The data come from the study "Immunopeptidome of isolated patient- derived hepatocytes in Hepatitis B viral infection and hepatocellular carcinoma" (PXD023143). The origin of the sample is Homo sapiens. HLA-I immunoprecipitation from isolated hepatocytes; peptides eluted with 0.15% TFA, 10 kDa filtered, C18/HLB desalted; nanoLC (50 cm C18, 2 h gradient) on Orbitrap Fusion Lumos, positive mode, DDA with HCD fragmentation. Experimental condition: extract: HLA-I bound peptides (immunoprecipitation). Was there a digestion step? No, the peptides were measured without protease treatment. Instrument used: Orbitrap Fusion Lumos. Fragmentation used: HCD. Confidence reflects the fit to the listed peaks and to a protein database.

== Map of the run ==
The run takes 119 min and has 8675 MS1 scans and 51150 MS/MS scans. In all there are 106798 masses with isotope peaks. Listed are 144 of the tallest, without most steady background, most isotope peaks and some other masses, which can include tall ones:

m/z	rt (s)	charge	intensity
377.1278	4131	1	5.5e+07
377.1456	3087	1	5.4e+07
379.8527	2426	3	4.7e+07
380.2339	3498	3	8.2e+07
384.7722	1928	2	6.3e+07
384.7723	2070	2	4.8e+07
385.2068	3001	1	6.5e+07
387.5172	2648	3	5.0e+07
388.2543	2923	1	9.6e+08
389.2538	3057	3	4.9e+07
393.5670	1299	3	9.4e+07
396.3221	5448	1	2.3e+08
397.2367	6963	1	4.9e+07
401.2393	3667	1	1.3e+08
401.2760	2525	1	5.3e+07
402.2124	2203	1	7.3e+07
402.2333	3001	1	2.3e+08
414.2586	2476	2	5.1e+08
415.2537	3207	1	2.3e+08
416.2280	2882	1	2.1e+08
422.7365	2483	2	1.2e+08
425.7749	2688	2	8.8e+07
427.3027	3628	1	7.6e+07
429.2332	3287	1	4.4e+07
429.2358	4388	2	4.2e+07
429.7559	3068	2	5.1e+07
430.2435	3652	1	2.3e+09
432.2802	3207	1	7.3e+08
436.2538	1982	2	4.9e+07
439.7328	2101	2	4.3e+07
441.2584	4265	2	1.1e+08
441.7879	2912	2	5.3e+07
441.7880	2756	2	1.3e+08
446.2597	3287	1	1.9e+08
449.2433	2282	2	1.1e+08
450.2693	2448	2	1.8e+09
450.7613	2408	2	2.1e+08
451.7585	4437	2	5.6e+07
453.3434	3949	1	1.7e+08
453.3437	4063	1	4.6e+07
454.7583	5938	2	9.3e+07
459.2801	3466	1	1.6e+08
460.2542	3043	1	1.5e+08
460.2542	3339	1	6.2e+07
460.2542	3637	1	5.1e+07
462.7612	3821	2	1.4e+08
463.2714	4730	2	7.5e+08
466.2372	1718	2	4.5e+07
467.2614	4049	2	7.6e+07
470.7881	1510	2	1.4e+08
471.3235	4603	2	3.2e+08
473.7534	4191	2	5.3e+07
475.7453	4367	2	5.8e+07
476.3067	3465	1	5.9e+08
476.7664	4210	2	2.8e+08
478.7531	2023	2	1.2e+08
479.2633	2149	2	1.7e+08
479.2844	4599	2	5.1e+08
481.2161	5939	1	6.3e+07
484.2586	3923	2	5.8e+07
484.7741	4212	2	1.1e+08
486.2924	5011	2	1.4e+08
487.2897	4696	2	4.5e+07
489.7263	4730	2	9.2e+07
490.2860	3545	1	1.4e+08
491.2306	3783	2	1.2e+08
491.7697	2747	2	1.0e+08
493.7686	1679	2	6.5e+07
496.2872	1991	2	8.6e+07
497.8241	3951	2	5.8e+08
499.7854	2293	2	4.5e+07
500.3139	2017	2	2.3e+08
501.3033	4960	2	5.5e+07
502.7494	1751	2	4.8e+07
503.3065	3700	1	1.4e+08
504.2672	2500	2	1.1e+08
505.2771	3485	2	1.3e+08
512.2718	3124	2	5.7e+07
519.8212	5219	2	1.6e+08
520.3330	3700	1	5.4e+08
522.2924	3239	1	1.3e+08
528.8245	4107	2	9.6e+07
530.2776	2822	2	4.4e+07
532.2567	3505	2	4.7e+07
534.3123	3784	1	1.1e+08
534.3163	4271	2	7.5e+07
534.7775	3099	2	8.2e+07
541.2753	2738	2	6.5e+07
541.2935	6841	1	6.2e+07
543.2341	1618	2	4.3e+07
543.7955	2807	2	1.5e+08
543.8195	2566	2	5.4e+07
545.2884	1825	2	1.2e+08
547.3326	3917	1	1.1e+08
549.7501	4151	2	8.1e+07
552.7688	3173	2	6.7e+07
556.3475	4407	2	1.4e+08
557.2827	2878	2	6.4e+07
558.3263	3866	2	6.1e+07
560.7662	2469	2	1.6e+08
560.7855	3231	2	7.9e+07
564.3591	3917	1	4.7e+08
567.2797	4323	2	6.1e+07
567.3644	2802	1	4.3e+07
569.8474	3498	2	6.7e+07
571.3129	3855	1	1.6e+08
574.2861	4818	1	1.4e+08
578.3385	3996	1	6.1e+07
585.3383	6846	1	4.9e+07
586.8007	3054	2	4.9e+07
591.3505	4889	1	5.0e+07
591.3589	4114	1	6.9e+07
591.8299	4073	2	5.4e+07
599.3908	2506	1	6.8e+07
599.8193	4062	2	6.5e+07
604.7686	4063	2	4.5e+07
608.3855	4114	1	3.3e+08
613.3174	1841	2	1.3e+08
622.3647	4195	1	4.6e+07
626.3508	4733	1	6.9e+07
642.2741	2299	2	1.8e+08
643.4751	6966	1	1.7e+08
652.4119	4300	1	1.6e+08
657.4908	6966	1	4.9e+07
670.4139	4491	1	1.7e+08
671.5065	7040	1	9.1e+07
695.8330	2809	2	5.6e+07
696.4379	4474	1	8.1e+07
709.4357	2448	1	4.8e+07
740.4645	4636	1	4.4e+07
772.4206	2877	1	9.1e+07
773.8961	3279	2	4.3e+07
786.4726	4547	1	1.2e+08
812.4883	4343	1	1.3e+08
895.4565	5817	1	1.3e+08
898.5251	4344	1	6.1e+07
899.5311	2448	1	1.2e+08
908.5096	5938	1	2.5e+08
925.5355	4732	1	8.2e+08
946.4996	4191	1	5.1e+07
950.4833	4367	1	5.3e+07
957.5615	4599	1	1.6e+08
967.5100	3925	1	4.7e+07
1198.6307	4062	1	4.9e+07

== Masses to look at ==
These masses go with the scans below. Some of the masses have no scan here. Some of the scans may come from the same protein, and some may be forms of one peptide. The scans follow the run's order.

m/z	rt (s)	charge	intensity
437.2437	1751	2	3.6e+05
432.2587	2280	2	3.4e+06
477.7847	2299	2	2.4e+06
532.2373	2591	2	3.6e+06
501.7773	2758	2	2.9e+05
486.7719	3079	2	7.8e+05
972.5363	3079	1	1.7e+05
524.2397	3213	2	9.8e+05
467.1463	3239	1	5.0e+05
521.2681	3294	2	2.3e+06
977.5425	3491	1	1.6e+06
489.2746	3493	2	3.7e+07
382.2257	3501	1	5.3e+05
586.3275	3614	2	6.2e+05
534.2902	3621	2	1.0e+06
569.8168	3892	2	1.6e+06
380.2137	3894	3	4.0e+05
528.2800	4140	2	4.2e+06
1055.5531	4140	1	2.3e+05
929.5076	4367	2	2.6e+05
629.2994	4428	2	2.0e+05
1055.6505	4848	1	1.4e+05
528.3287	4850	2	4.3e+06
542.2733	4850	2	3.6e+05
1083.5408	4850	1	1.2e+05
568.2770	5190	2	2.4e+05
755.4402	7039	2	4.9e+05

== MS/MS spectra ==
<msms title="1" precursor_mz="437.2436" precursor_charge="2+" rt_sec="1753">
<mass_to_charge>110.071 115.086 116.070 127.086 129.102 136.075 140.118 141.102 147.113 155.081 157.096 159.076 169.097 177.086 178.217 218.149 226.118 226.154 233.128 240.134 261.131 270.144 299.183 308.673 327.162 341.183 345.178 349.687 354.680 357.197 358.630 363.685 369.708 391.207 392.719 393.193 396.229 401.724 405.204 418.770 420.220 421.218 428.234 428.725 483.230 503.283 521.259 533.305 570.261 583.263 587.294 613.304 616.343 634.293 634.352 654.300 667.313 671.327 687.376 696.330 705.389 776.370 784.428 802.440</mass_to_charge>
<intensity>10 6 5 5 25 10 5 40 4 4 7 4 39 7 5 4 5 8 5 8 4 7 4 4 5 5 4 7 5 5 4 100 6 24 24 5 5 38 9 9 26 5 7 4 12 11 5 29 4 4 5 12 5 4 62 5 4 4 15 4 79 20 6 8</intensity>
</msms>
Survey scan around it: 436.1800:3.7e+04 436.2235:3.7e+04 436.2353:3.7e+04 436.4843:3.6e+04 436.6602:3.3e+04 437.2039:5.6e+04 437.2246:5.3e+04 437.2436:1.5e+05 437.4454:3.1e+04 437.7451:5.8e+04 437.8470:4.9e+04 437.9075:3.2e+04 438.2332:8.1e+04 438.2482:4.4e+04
Interpretation: APATLSSRA
P(correct): 80%
Lower-ranked matches: APATLASRS (prob. 20%)
Protein: PDZ and LIM domain protein 2 (PDLIM2, Q96JY6), if the peptide is right
Explained peaks, taking the likeliest candidate: 141.102 a2, 169.097 b2, 240.134 b3, 270.144 int PAT, 308.673 y6-H2O(2+), 341.183 b4, 392.719 b8(2+), 401.724 y8(2+), 420.220 y4, 428.234 p-H2O(2+), 428.725 p-NH3(2+), 533.305 y5, 616.343 y6-H2O, 634.352 y6, 687.376 y7-H2O, 705.389 y7, 784.428 b8, 802.440 y8

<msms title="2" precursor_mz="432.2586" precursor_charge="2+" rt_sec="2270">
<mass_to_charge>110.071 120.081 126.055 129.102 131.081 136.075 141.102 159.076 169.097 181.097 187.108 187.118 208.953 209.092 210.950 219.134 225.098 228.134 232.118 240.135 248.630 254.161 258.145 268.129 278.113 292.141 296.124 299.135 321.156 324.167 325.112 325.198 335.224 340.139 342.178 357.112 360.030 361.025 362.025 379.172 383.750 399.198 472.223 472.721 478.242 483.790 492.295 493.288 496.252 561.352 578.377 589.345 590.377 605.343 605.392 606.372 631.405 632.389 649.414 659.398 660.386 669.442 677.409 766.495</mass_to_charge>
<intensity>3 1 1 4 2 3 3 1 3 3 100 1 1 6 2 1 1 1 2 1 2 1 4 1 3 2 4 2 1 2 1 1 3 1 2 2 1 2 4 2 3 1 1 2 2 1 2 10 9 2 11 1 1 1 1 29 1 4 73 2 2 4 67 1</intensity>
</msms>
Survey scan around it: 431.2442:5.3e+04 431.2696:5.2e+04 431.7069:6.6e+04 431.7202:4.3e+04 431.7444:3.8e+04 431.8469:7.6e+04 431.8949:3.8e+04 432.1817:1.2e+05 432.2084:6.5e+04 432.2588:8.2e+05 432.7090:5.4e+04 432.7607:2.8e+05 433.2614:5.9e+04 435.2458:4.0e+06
Interpretation: RPAPALAPA
P(correct): 99%
Lower-ranked matches: nothing close
Protein: Calsyntenin-1 (CLSTN1, O94985)
Explained peaks: 169.097 y2-H2O, 187.108 y2, 240.135 y3-H2O, 254.161 b2, 258.145 y3, 325.198 b3, 493.288 b5, 578.377 a6, 589.345 b6-NH3, 606.372 b6, 649.414 a7, 659.398 b7-H2O, 660.386 b7-NH3, 677.409 b7

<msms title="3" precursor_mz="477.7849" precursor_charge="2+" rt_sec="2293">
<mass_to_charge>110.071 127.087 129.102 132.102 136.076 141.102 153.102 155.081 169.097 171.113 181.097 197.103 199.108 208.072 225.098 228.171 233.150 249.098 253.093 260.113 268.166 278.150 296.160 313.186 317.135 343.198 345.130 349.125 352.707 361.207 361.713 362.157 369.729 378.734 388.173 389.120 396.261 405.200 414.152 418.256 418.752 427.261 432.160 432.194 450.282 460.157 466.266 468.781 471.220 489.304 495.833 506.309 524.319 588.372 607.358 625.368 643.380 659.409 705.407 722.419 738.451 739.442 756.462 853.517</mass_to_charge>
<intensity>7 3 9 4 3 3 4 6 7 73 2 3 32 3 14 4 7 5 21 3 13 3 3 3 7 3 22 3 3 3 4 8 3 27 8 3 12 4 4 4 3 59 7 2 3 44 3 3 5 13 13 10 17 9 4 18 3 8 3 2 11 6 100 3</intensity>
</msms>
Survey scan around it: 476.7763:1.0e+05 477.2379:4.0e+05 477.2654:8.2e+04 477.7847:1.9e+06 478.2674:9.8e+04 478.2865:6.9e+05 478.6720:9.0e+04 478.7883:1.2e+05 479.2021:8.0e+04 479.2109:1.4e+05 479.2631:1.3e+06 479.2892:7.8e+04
Interpretation: TPPAVKQTI
P(correct): 99%
Lower-ranked matches: nothing close
Protein: Sushi domain-containing protein 1 (SUSD1, Q6UWL2)
Explained peaks: 132.102 y1, 141.102 int PA-CO, 169.097 int PA, 171.113 a2, 181.097 b2-H2O, 199.108 b2, 228.171 int VK, 233.150 y2, 268.166 a3, 278.150 b3-H2O, 296.160 b3, 343.198 y3-H2O, 352.707 b7-H2O(2+), 361.207 y3, 361.713 b7(2+), 369.729 y7-H2O(2+), 378.734 y7(2+), 396.261 int PAVK, 418.256 y8-H2O(2+), 418.752 y8-NH3(2+), 427.261 y8(2+), 466.266 b5, 468.781 p-H2O(2+), 489.304 y4, 524.319 int PAVKQ, 588.372 y5, 625.368 int PAVKQT, 659.409 y6, 722.419 b7, 738.451 y7-H2O, 739.442 y7-NH3, 756.462 y7, 853.517 y8

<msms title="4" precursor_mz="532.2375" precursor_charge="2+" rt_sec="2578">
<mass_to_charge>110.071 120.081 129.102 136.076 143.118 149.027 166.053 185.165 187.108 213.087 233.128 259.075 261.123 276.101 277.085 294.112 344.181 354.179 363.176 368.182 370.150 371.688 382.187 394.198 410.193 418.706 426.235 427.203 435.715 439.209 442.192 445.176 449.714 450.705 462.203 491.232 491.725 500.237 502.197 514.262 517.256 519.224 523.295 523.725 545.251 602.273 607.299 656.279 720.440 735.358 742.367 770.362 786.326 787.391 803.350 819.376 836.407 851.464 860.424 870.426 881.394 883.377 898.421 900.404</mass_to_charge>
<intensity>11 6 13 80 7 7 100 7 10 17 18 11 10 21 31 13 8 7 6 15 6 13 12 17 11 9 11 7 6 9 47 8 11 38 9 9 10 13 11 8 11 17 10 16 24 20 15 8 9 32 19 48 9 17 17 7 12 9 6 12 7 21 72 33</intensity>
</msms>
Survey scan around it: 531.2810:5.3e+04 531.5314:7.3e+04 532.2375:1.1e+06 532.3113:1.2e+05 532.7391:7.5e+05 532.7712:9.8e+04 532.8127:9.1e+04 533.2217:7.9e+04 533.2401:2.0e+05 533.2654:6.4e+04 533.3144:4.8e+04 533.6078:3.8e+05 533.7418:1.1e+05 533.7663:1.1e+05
Interpretation: YPFHGPAQM[Oxidation]
P(correct): 99%
Lower-ranked matches: nothing close
Protein: Corticotropin-releasing factor-binding protein (CRHBP, P24387)
Explained peaks: 110.071 imm H, 120.081 imm F, 136.076 imm Y, 166.053 y1, 233.128 a2, 261.123 b2, 276.101 y2-H2O, 277.085 y2-NH3, 294.112 y2, 354.179 int GPAQ, 363.176 int HGPA, 382.187 int PFH, 418.706 y8-CH4SO(2+), 439.209 int PFHG, 442.192 y8-NH3(2+), 445.176 y4-NH3, 449.714 b8(2+), 450.705 y8(2+), 462.203 y4, 500.237 p-CH4SO(2+), 502.197 y5-NH3, 517.256 a4, 519.224 y5, 523.725 p-NH3(2+), 545.251 b4, 602.273 b5, 607.299 int PFHGPA, 656.279 y6, 742.367 a7, 770.362 b7, 786.326 y7-NH3, 803.350 y7, 836.407 y8-CH4SO, 870.426 a8, 881.394 b8-NH3, 883.377 y8-NH3, 898.421 b8, 900.404 y8

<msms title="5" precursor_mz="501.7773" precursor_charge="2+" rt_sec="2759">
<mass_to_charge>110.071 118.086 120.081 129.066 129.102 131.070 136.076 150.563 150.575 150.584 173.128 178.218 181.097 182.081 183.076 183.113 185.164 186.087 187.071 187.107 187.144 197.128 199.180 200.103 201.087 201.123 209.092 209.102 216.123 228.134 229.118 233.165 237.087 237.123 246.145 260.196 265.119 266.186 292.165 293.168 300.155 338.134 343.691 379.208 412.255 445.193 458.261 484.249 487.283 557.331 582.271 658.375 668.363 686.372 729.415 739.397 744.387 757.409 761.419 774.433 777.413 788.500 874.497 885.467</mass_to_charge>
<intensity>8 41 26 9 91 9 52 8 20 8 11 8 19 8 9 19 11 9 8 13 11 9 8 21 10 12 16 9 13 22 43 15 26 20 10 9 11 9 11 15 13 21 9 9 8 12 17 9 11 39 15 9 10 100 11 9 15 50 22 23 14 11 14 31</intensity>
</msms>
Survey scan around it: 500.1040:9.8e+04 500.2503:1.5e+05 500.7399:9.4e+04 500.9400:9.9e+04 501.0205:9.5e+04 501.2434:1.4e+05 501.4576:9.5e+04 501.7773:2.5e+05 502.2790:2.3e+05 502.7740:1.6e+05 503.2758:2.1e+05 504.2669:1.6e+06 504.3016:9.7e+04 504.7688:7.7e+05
Interpretation: KLTDVEAQV
P(correct): 99%
Lower-ranked matches: nothing close
Protein: Angiopoietin-2 (ANGPT2, O15123)
Explained peaks: 118.086 y1, 228.134 y2-H2O, 229.118 y2-NH3, 246.145 y2, 300.155 y3-NH3, 343.691 b6(2+), 379.208 b7(2+), 445.193 int TDVE, 458.261 b4, 557.331 b5, 658.375 a6, 668.363 b6-H2O, 686.372 b6, 729.415 a7, 739.397 b7-H2O, 757.409 b7, 885.467 b8

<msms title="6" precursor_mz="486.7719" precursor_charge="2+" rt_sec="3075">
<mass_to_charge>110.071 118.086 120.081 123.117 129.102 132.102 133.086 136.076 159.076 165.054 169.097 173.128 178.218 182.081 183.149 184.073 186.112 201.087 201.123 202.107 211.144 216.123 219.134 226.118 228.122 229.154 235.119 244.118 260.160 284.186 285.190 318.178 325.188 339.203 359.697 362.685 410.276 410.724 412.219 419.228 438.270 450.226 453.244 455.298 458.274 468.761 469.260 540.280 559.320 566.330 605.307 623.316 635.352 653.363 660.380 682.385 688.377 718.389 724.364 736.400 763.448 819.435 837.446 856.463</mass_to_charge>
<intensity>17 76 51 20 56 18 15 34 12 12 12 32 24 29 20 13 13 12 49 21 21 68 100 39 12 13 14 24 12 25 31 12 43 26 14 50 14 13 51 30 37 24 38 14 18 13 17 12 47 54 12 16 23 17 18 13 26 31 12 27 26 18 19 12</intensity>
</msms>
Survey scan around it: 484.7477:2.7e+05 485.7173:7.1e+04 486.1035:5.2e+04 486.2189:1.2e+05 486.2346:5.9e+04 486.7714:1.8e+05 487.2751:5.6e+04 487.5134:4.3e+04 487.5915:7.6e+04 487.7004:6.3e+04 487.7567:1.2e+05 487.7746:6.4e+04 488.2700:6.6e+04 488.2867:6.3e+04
Interpretation: LPQVQSTTV
P(correct): 98%
Lower-ranked matches: nothing close
Protein: RNA-binding protein 4B (RBM4B, Q9BQ04)
Explained peaks: 118.086 y1, 183.149 a2, 201.123 y2-H2O, 211.144 b2, 219.134 y2, 325.188 int PQV, 339.203 b3, 410.276 a4, 438.270 b4, 453.244 int PQVQ, 540.280 int PQVQS, 566.330 b5, 635.352 b6-H2O, 653.363 b6, 736.400 b7-H2O, 837.446 b8-H2O

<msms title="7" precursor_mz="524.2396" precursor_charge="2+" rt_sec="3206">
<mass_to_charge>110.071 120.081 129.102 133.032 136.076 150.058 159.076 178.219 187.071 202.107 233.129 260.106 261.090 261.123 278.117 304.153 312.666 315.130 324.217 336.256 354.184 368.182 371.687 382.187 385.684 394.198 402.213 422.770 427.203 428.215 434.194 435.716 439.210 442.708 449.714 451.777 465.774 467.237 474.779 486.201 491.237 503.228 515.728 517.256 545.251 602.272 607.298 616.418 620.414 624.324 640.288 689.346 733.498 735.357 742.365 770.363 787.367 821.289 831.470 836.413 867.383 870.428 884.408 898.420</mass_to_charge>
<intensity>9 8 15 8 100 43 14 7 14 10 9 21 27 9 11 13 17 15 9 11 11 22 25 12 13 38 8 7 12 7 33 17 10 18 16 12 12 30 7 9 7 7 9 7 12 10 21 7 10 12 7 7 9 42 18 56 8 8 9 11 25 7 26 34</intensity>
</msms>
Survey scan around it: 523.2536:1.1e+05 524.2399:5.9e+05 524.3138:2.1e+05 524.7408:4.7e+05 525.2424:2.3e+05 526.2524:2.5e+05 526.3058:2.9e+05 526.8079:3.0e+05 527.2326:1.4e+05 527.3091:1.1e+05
Compared with scan 4, this peptide measures about 16.00 Da lighter. Recurring here: scan 4's b2, b4, b5, b7, b8 and b8(2+). Moved by the same mass: scan 4's y1 to 150.058, y2 to 278.117, y5 to 503.228, y6 to 640.288, y8 to 884.408.
Interpretation: YPFHGPAQM
P(correct): 99%
Lower-ranked matches: nothing close
Protein: Corticotropin-releasing factor-binding protein (CRHBP, P24387)
Explained peaks: 110.071 imm H, 120.081 imm F, 136.076 imm Y, 150.058 y1, 233.129 a2, 260.106 y2-H2O, 261.090 y2-NH3, 261.123 b2, 278.117 y2, 382.187 int PFH, 385.684 b7(2+), 434.194 y8-NH3(2+), 439.210 int PFHG, 442.708 y8(2+), 449.714 b8(2+), 486.201 y5-NH3, 503.228 y5, 515.728 p-NH3(2+), 517.256 a4, 545.251 b4, 602.272 b5, 607.298 int PFHGPA, 640.288 y6, 742.365 a7, 770.363 b7, 867.383 y8-NH3, 870.428 a8, 884.408 y8, 898.420 b8

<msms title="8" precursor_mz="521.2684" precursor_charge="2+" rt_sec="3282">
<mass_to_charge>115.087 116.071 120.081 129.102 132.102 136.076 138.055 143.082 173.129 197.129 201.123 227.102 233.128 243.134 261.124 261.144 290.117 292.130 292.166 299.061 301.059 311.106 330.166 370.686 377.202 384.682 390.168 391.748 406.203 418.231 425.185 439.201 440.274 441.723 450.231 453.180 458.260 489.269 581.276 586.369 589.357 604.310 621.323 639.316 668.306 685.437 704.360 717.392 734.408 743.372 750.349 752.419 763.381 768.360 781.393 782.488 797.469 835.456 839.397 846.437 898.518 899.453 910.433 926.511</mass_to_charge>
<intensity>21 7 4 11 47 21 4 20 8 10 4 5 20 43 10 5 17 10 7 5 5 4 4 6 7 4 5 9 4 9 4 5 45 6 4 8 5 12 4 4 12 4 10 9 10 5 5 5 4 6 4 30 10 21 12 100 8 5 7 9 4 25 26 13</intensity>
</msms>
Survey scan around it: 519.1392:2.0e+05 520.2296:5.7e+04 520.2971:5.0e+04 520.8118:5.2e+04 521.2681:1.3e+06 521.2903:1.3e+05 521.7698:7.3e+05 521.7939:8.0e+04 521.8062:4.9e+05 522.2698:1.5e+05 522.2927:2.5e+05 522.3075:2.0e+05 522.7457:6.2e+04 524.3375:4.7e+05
Interpretation: AAM[Oxidation]YKSLEL
P(correct): 99%
Lower-ranked matches: nothing close
Protein: Cytoplasmic FMR1-interacting protein 1 (CYFIP1, Q7L576)
Explained peaks: 115.087 a2, 132.102 y1, 136.076 imm Y, 143.082 b2, 173.129 int SL-CO, 201.123 int SL, 243.134 y2-H2O, 261.144 y2, 290.117 b3, 292.166 int YK, 311.106 int M[Oxidation]Y, 330.166 int SLE, 418.231 y7-CH4SO(2+), 425.185 a4, 439.201 int M[Oxidation]YK, 450.231 y7(2+), 453.180 b4, 458.260 int KSLE, 489.269 p-CH4SO(2+), 581.276 b5, 589.357 y5, 604.310 b6-CH4SO, 668.306 b6, 717.392 b7-CH4SO, 734.408 y6-H2O, 752.419 y6, 763.381 b7-H2O, 781.393 b7, 835.456 y7-CH4SO, 846.437 b8-CH4SO, 899.453 y7, 910.433 b8

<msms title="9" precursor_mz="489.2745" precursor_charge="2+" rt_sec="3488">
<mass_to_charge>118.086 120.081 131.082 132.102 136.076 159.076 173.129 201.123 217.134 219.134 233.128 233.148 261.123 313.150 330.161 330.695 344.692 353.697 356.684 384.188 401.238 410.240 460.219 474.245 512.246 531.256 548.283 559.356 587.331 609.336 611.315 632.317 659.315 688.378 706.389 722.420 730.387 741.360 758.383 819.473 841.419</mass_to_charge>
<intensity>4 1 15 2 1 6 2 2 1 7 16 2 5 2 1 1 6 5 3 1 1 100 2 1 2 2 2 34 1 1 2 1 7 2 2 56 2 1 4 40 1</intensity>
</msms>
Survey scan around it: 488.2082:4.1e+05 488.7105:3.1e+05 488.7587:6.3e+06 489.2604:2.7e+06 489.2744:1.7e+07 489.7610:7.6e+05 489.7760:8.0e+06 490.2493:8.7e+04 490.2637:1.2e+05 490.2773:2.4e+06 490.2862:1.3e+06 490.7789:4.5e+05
Interpretation: SAPYGRITL
P(correct): 99%
Lower-ranked matches: nothing close
Protein: Cytoplasmic FMR1-interacting protein 1 (CYFIP1, Q7L576) (or a close relative)
Explained peaks: 131.082 a2, 132.102 y1, 136.076 imm Y, 159.076 b2, 233.128 int PY-CO, 233.148 y2, 261.123 int PY, 401.238 y7-H2O(2+), 410.240 y7(2+), 474.245 int PYGR, 559.356 y5, 587.331 int PYGRI, 632.317 b6, 688.378 int PYGRIT, 722.420 y6, 819.473 y7

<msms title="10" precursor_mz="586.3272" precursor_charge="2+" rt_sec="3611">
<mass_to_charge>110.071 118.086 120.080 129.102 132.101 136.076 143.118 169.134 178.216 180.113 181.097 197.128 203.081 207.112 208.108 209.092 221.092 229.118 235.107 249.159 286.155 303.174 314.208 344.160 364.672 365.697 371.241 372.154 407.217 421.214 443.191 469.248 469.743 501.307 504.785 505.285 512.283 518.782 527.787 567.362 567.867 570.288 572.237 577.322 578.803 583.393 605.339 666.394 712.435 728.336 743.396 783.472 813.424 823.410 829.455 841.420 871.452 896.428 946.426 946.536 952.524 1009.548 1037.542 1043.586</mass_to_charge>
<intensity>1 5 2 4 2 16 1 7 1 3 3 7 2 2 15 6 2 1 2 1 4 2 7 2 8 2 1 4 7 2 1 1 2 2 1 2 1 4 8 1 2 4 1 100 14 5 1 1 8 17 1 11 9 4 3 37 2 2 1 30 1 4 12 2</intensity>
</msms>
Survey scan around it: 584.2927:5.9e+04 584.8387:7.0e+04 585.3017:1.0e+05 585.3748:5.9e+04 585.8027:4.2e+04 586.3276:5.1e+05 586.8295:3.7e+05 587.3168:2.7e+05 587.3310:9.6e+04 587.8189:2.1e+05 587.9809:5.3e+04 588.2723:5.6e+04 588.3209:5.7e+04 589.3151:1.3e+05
Interpretation: QPYAERIPVV
P(correct): 99%
Lower-ranked matches: nothing close
Protein: Transmembrane protease serine 6 (TMPRSS6, Q8IU80)
Explained peaks: 118.086 y1, 136.076 imm Y, 169.134 int PV-CO, 197.128 int PV, 207.112 int YA-CO, 208.108 b2-H2O, 209.092 b2-NH3, 235.107 int YA, 314.208 y3, 364.672 b6-NH3(2+), 372.154 b3-NH3, 421.214 b7-NH3(2+), 443.191 b4-NH3, 469.248 b8-H2O(2+), 469.743 b8-NH3(2+), 518.782 b9-H2O(2+), 527.787 b9(2+), 572.237 b5-NH3, 577.322 p-H2O(2+), 583.393 y5, 712.435 y6, 728.336 b6-NH3, 783.472 y7, 841.420 b7-NH3, 946.536 y8, 1037.542 b9-NH3, 1043.586 y9

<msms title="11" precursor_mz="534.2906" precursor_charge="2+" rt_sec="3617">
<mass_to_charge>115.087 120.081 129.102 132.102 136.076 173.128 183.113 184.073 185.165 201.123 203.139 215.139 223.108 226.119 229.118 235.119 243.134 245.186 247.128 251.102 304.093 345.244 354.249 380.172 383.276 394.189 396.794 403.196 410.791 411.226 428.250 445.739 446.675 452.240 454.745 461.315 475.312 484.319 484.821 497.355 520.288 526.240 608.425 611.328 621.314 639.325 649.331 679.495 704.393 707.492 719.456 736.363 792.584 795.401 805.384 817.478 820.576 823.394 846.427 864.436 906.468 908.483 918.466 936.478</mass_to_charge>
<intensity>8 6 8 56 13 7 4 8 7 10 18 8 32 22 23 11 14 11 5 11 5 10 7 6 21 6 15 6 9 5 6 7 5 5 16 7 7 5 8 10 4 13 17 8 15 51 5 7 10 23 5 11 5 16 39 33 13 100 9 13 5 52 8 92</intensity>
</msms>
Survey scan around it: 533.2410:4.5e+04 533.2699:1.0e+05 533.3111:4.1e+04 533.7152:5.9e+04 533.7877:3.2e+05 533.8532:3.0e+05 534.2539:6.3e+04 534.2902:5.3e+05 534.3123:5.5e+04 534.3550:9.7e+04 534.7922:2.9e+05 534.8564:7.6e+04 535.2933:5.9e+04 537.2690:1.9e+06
Interpretation: SYLRESSLL
P(correct): 99%
Lower-ranked matches: nothing close
Protein: Friend leukemia integration 1 transcription factor (FLI1, Q01543)
Explained peaks: 132.102 y1, 136.076 imm Y, 173.128 int SL-CO, 183.113 int SL-H2O, 201.123 int SL, 223.108 a2, 245.186 y2, 251.102 b2, 403.196 b7-H2O(2+), 520.288 b4, 649.331 b5, 704.393 y6, 736.363 b6, 795.401 a7, 805.384 b7-H2O, 817.478 y7, 823.394 b7, 908.483 a8, 918.466 b8-H2O, 936.478 b8
Further peaks fit a co-eluting peptide: HPYQLPQAL [z=2] - 203.139 y2, 235.119 b2, 428.250 y4, 526.240 b4, 639.325 b5, 864.436 b7

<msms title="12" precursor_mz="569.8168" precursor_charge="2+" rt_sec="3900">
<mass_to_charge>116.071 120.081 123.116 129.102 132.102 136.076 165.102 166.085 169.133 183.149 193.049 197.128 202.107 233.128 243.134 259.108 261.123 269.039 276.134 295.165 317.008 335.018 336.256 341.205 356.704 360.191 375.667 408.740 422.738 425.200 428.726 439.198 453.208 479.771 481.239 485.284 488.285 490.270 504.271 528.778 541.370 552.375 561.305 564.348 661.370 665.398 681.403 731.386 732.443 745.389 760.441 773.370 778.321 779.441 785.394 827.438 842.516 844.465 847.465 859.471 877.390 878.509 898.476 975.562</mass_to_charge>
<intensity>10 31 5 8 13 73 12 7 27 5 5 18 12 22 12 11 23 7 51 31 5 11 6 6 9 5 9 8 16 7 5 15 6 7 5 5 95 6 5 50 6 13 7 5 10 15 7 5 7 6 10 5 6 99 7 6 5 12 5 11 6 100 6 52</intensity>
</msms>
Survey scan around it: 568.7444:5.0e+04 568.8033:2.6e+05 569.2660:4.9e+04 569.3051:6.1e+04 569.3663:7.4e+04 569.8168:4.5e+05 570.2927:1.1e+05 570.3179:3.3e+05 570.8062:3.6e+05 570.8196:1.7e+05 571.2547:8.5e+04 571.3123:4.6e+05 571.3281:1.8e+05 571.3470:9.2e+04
Interpretation: YPVNTRIYI
P(correct): 99%
Lower-ranked matches: nothing close
Protein: Lysosomal alpha-mannosidase (MAN2B1, O00754)
Explained peaks: 132.102 y1, 136.076 imm Y, 169.133 int PV-CO, 197.128 int PV, 233.128 a2, 261.123 b2, 295.165 y2, 360.191 b3, 422.738 b7(2+), 479.771 y8-NH3(2+), 485.284 int NTRI, 488.285 y8(2+), 504.271 b8(2+), 561.305 p-NH3(2+), 564.348 y4, 665.398 y5, 681.403 int PVNTRI, 731.386 b6, 779.441 y6, 827.438 b7-NH3, 844.465 b7, 878.509 y7, 975.562 y8

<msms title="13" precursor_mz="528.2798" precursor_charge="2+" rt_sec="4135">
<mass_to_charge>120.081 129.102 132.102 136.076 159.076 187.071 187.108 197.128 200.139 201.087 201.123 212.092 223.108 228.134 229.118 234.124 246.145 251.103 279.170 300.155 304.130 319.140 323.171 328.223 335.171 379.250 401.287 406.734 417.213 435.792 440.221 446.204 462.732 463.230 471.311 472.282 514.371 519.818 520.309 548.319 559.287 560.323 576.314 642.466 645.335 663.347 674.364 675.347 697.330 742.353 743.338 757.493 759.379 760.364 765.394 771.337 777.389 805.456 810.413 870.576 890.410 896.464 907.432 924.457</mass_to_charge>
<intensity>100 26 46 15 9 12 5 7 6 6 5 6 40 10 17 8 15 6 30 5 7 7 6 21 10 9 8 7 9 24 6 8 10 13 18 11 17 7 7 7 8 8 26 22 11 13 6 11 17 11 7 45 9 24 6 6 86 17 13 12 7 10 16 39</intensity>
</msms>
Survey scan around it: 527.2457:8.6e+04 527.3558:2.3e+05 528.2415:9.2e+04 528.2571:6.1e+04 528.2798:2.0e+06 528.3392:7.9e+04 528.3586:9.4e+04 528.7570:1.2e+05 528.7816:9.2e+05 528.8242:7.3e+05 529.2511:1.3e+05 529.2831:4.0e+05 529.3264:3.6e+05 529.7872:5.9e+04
Interpretation: KYGNLSNFL
P(correct): 99%
Lower-ranked matches: nothing close
Protein: Vascular endothelial growth factor receptor 3 (FLT4, P35916)
Explained peaks: 120.081 imm F, 132.102 y1, 136.076 imm Y, 200.139 int NL-CO, 201.123 int LS, 228.134 int NL, 279.170 y2, 323.171 b6-H2O(2+), 446.204 b4-NH3, 462.732 b8(2+), 463.230 b4, 548.319 a5, 559.287 b5-NH3, 576.314 b5, 645.335 b6-H2O, 663.347 b6, 759.379 b7-H2O, 760.364 b7-NH3, 777.389 b7, 896.464 a8, 907.432 b8-NH3, 924.457 b8
Further peaks fit a co-eluting peptide: DALDKIRLI [z=2] - 187.071 b2, 300.155 b3, 401.287 y3, 514.371 y4, 642.466 y5, 757.493 y6, 870.576 y7

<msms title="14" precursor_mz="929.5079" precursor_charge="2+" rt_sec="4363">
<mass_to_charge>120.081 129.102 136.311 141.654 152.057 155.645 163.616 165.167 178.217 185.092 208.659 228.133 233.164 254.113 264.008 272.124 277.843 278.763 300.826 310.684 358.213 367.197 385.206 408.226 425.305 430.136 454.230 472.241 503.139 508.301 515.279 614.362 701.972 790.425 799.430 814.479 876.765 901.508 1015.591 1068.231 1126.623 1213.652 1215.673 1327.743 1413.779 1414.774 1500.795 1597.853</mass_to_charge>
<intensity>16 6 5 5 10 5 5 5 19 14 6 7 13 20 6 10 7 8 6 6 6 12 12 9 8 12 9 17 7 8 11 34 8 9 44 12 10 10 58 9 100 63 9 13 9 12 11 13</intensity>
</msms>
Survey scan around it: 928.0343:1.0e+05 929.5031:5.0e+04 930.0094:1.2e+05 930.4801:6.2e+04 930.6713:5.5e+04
Interpretation: FLPSSLSPQSSLPASRAL
P(correct): 99%
Lower-ranked matches: nothing close
Protein: PDZ and LIM domain protein 2 (PDLIM2, Q96JY6)
Explained peaks: 120.081 imm F, 185.092 int PS, 233.164 a2, 254.113 int PSS-H2O, 272.124 int PSS, 358.213 b3, 385.206 int LPSS, 472.241 int PSSLS, 614.362 y6, 790.425 y16-H2O(2+), 799.430 y16(2+), 814.479 y8, 901.508 y9, 1126.623 y11, 1213.652 y12, 1413.779 y14, 1414.774 y14 isotope, 1500.795 y15, 1597.853 y16

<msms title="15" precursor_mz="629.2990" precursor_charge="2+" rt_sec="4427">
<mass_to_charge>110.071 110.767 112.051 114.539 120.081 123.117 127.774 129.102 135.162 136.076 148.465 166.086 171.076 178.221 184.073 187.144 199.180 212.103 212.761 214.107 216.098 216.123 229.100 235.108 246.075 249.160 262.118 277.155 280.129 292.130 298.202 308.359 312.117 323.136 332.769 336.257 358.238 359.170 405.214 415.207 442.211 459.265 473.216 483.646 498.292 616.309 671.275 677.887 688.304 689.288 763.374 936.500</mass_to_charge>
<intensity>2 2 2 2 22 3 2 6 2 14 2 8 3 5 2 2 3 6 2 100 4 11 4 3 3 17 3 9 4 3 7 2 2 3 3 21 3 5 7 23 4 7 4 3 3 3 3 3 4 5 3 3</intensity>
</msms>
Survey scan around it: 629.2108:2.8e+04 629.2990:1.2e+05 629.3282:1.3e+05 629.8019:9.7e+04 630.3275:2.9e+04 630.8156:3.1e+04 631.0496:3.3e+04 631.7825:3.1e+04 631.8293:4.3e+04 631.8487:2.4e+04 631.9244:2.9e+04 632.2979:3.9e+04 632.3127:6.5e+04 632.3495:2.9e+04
Interpretation: LYQPNFNTNF
P(correct): 99%
Lower-ranked matches: nothing close
Protein: Cytoplasmic FMR1-interacting protein 1 (CYFIP1, Q7L576)
Explained peaks: 120.081 imm F, 136.076 imm Y, 166.086 y1, 249.160 a2, 262.118 y2-H2O, 277.155 b2, 280.129 y2, 359.170 int PNF, 405.214 b3, 473.216 int PNFN, 616.309 b5, 688.304 int PNFNTN, 763.374 b6

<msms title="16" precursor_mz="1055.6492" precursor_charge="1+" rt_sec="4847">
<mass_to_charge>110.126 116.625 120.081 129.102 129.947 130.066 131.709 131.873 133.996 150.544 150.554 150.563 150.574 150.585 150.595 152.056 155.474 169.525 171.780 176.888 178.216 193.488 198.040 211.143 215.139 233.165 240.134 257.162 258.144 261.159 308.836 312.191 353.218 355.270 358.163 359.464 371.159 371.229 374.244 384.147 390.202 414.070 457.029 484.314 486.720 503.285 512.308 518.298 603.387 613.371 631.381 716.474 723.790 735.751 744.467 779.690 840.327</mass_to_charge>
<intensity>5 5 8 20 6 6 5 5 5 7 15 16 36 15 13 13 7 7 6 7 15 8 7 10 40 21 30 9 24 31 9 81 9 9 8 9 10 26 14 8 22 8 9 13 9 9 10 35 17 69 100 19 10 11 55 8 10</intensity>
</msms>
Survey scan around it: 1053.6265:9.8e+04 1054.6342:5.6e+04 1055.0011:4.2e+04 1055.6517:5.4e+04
Interpretation: FLEKLLPPV
P(correct): 99%
Lower-ranked matches: nothing close
Protein: Acyl-protein thioesterase 2 (LYPLA2, O95372)
Explained peaks: 120.081 imm F, 211.143 int LP, 215.139 y2, 233.165 a2, 240.134 int EK-H2O, 258.144 int EK, 261.159 b2, 312.191 y3, 353.218 int LEK-H2O, 355.270 int KLL, 371.229 int LEK, 390.202 b3, 484.314 int LEKL, 518.298 b4, 603.387 a5, 613.371 b5-H2O, 631.381 b5, 716.474 a6, 744.467 b6

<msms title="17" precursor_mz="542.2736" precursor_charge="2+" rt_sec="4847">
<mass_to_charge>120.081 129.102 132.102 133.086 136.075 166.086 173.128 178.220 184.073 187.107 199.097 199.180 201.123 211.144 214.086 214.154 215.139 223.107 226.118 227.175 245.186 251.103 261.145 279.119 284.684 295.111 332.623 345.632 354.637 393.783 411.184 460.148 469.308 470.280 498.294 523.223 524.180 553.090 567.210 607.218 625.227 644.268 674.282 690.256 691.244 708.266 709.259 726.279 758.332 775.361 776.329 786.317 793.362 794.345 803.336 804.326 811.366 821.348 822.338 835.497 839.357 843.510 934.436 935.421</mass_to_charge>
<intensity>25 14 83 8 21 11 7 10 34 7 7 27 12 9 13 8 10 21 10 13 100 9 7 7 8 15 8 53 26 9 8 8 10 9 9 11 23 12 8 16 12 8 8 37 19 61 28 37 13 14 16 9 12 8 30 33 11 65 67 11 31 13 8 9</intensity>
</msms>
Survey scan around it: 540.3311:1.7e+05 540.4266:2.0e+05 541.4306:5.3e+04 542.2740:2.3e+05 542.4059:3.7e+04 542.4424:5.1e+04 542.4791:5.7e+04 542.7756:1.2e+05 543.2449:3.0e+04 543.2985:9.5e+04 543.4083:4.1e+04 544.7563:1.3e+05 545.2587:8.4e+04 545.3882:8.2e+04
Interpretation: FM[Oxidation]DNTTLLI
P(correct): 99%
Lower-ranked matches: nothing close
Protein: Serine/threonine-protein kinase Nek9 (NEK9, Q8TD19)
Explained peaks: 120.081 imm F, 132.102 y1, 215.139 int TL, 227.175 y2-H2O, 245.186 y2, 295.111 b2, 524.180 b4, 607.218 b5-H2O, 625.227 b5, 708.266 b6-H2O, 726.279 b6, 775.361 b7-CH4SO, 811.366 a7, 821.348 b7-H2O, 822.338 b7-NH3, 839.357 b7, 934.436 b8-H2O, 935.421 b8-NH3

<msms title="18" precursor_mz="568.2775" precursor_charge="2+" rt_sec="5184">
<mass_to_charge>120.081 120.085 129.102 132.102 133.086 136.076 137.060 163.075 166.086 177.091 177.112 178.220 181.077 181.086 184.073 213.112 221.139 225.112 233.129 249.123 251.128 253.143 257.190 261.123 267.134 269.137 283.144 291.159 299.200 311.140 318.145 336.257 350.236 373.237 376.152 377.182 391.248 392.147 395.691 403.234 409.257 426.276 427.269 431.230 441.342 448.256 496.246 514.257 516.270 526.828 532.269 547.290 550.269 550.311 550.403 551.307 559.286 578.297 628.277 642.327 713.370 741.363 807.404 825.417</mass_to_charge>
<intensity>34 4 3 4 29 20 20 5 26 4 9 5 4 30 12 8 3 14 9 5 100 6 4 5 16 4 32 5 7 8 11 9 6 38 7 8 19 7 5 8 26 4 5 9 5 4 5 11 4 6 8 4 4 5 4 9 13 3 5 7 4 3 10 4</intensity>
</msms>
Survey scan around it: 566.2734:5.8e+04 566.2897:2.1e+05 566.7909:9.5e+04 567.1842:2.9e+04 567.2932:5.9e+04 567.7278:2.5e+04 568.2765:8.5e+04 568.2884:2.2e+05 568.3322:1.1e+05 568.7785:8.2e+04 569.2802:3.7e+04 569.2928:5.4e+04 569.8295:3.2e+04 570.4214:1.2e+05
Interpretation: FYPYGLQTF
P(correct): 90%
Lower-ranked matches: nothing close
Protein: SUN domain-containing protein 2 (SUN2, Q9UH99)
Explained peaks: 120.081 imm F, 136.076 imm Y, 166.086 y1, 249.123 y2-H2O, 267.134 y2, 283.144 a2, 311.140 b2, 318.145 int PYG, 377.182 y3-H2O, 431.230 int PYGL, 547.290 y5-H2O, 559.286 int PYGLQ, 628.277 b5, 713.370 a6, 741.363 b6, 807.404 y7-H2O, 825.417 y7

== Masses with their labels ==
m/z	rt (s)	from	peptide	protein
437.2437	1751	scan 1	APATLSSRA (uncertain)	PDLIM2, if the peptide is right
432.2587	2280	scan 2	RPAPALAPA	CLSTN1
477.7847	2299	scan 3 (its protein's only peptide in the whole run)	TPPAVKQTI	SUSD1 (rests on one peptide)
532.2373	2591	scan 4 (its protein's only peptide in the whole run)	YPFHGPAQM[Oxidation]	CRHBP (rests on one peptide)
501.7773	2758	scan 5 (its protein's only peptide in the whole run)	KLTDVEAQV	ANGPT2 (rests on one peptide)
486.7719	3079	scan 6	LPQVQSTTV	RBM4B
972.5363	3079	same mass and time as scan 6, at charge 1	LPQVQSTTV	RBM4B
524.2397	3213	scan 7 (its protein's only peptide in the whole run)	YPFHGPAQM	CRHBP (rests on one peptide)
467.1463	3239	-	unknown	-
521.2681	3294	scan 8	AAM[Oxidation]YKSLEL	CYFIP1
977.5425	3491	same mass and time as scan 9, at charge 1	SAPYGRITL	CYFIP1 (or a close relative)
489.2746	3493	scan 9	SAPYGRITL	CYFIP1 (or a close relative)
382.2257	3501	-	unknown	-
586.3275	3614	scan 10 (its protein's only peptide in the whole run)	QPYAERIPVV	TMPRSS6 (rests on one peptide)
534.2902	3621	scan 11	SYLRESSLL	FLI1
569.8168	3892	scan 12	YPVNTRIYI	MAN2B1
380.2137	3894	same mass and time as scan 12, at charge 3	YPVNTRIYI	MAN2B1
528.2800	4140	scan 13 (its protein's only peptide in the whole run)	KYGNLSNFL	FLT4 (rests on one peptide)
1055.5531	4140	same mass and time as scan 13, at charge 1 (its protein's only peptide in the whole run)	KYGNLSNFL	FLT4 (rests on one peptide)
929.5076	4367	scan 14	FLPSSLSPQSSLPASRAL	PDLIM2
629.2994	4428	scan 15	LYQPNFNTNF	CYFIP1
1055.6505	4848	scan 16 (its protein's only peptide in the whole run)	FLEKLLPPV	LYPLA2 (rests on one peptide)
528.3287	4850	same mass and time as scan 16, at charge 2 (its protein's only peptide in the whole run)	FLEKLLPPV	LYPLA2 (rests on one peptide)
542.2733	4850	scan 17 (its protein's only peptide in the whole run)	FM[Oxidation]DNTTLLI	NEK9 (rests on one peptide)
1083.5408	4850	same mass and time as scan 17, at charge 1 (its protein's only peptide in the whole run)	FM[Oxidation]DNTTLLI	NEK9 (rests on one peptide)
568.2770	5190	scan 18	FYPYGLQTF	SUN2
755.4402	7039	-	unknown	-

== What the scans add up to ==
- Scans 8, 9 and 15: 3 peptides of Cytoplasmic FMR1-interacting protein 1 (CYFIP1, Q7L576). These scans cover residues 37-46, 774-782 and 833-841 of its 1253 residues. 1 of the peptides could also come from a close relative.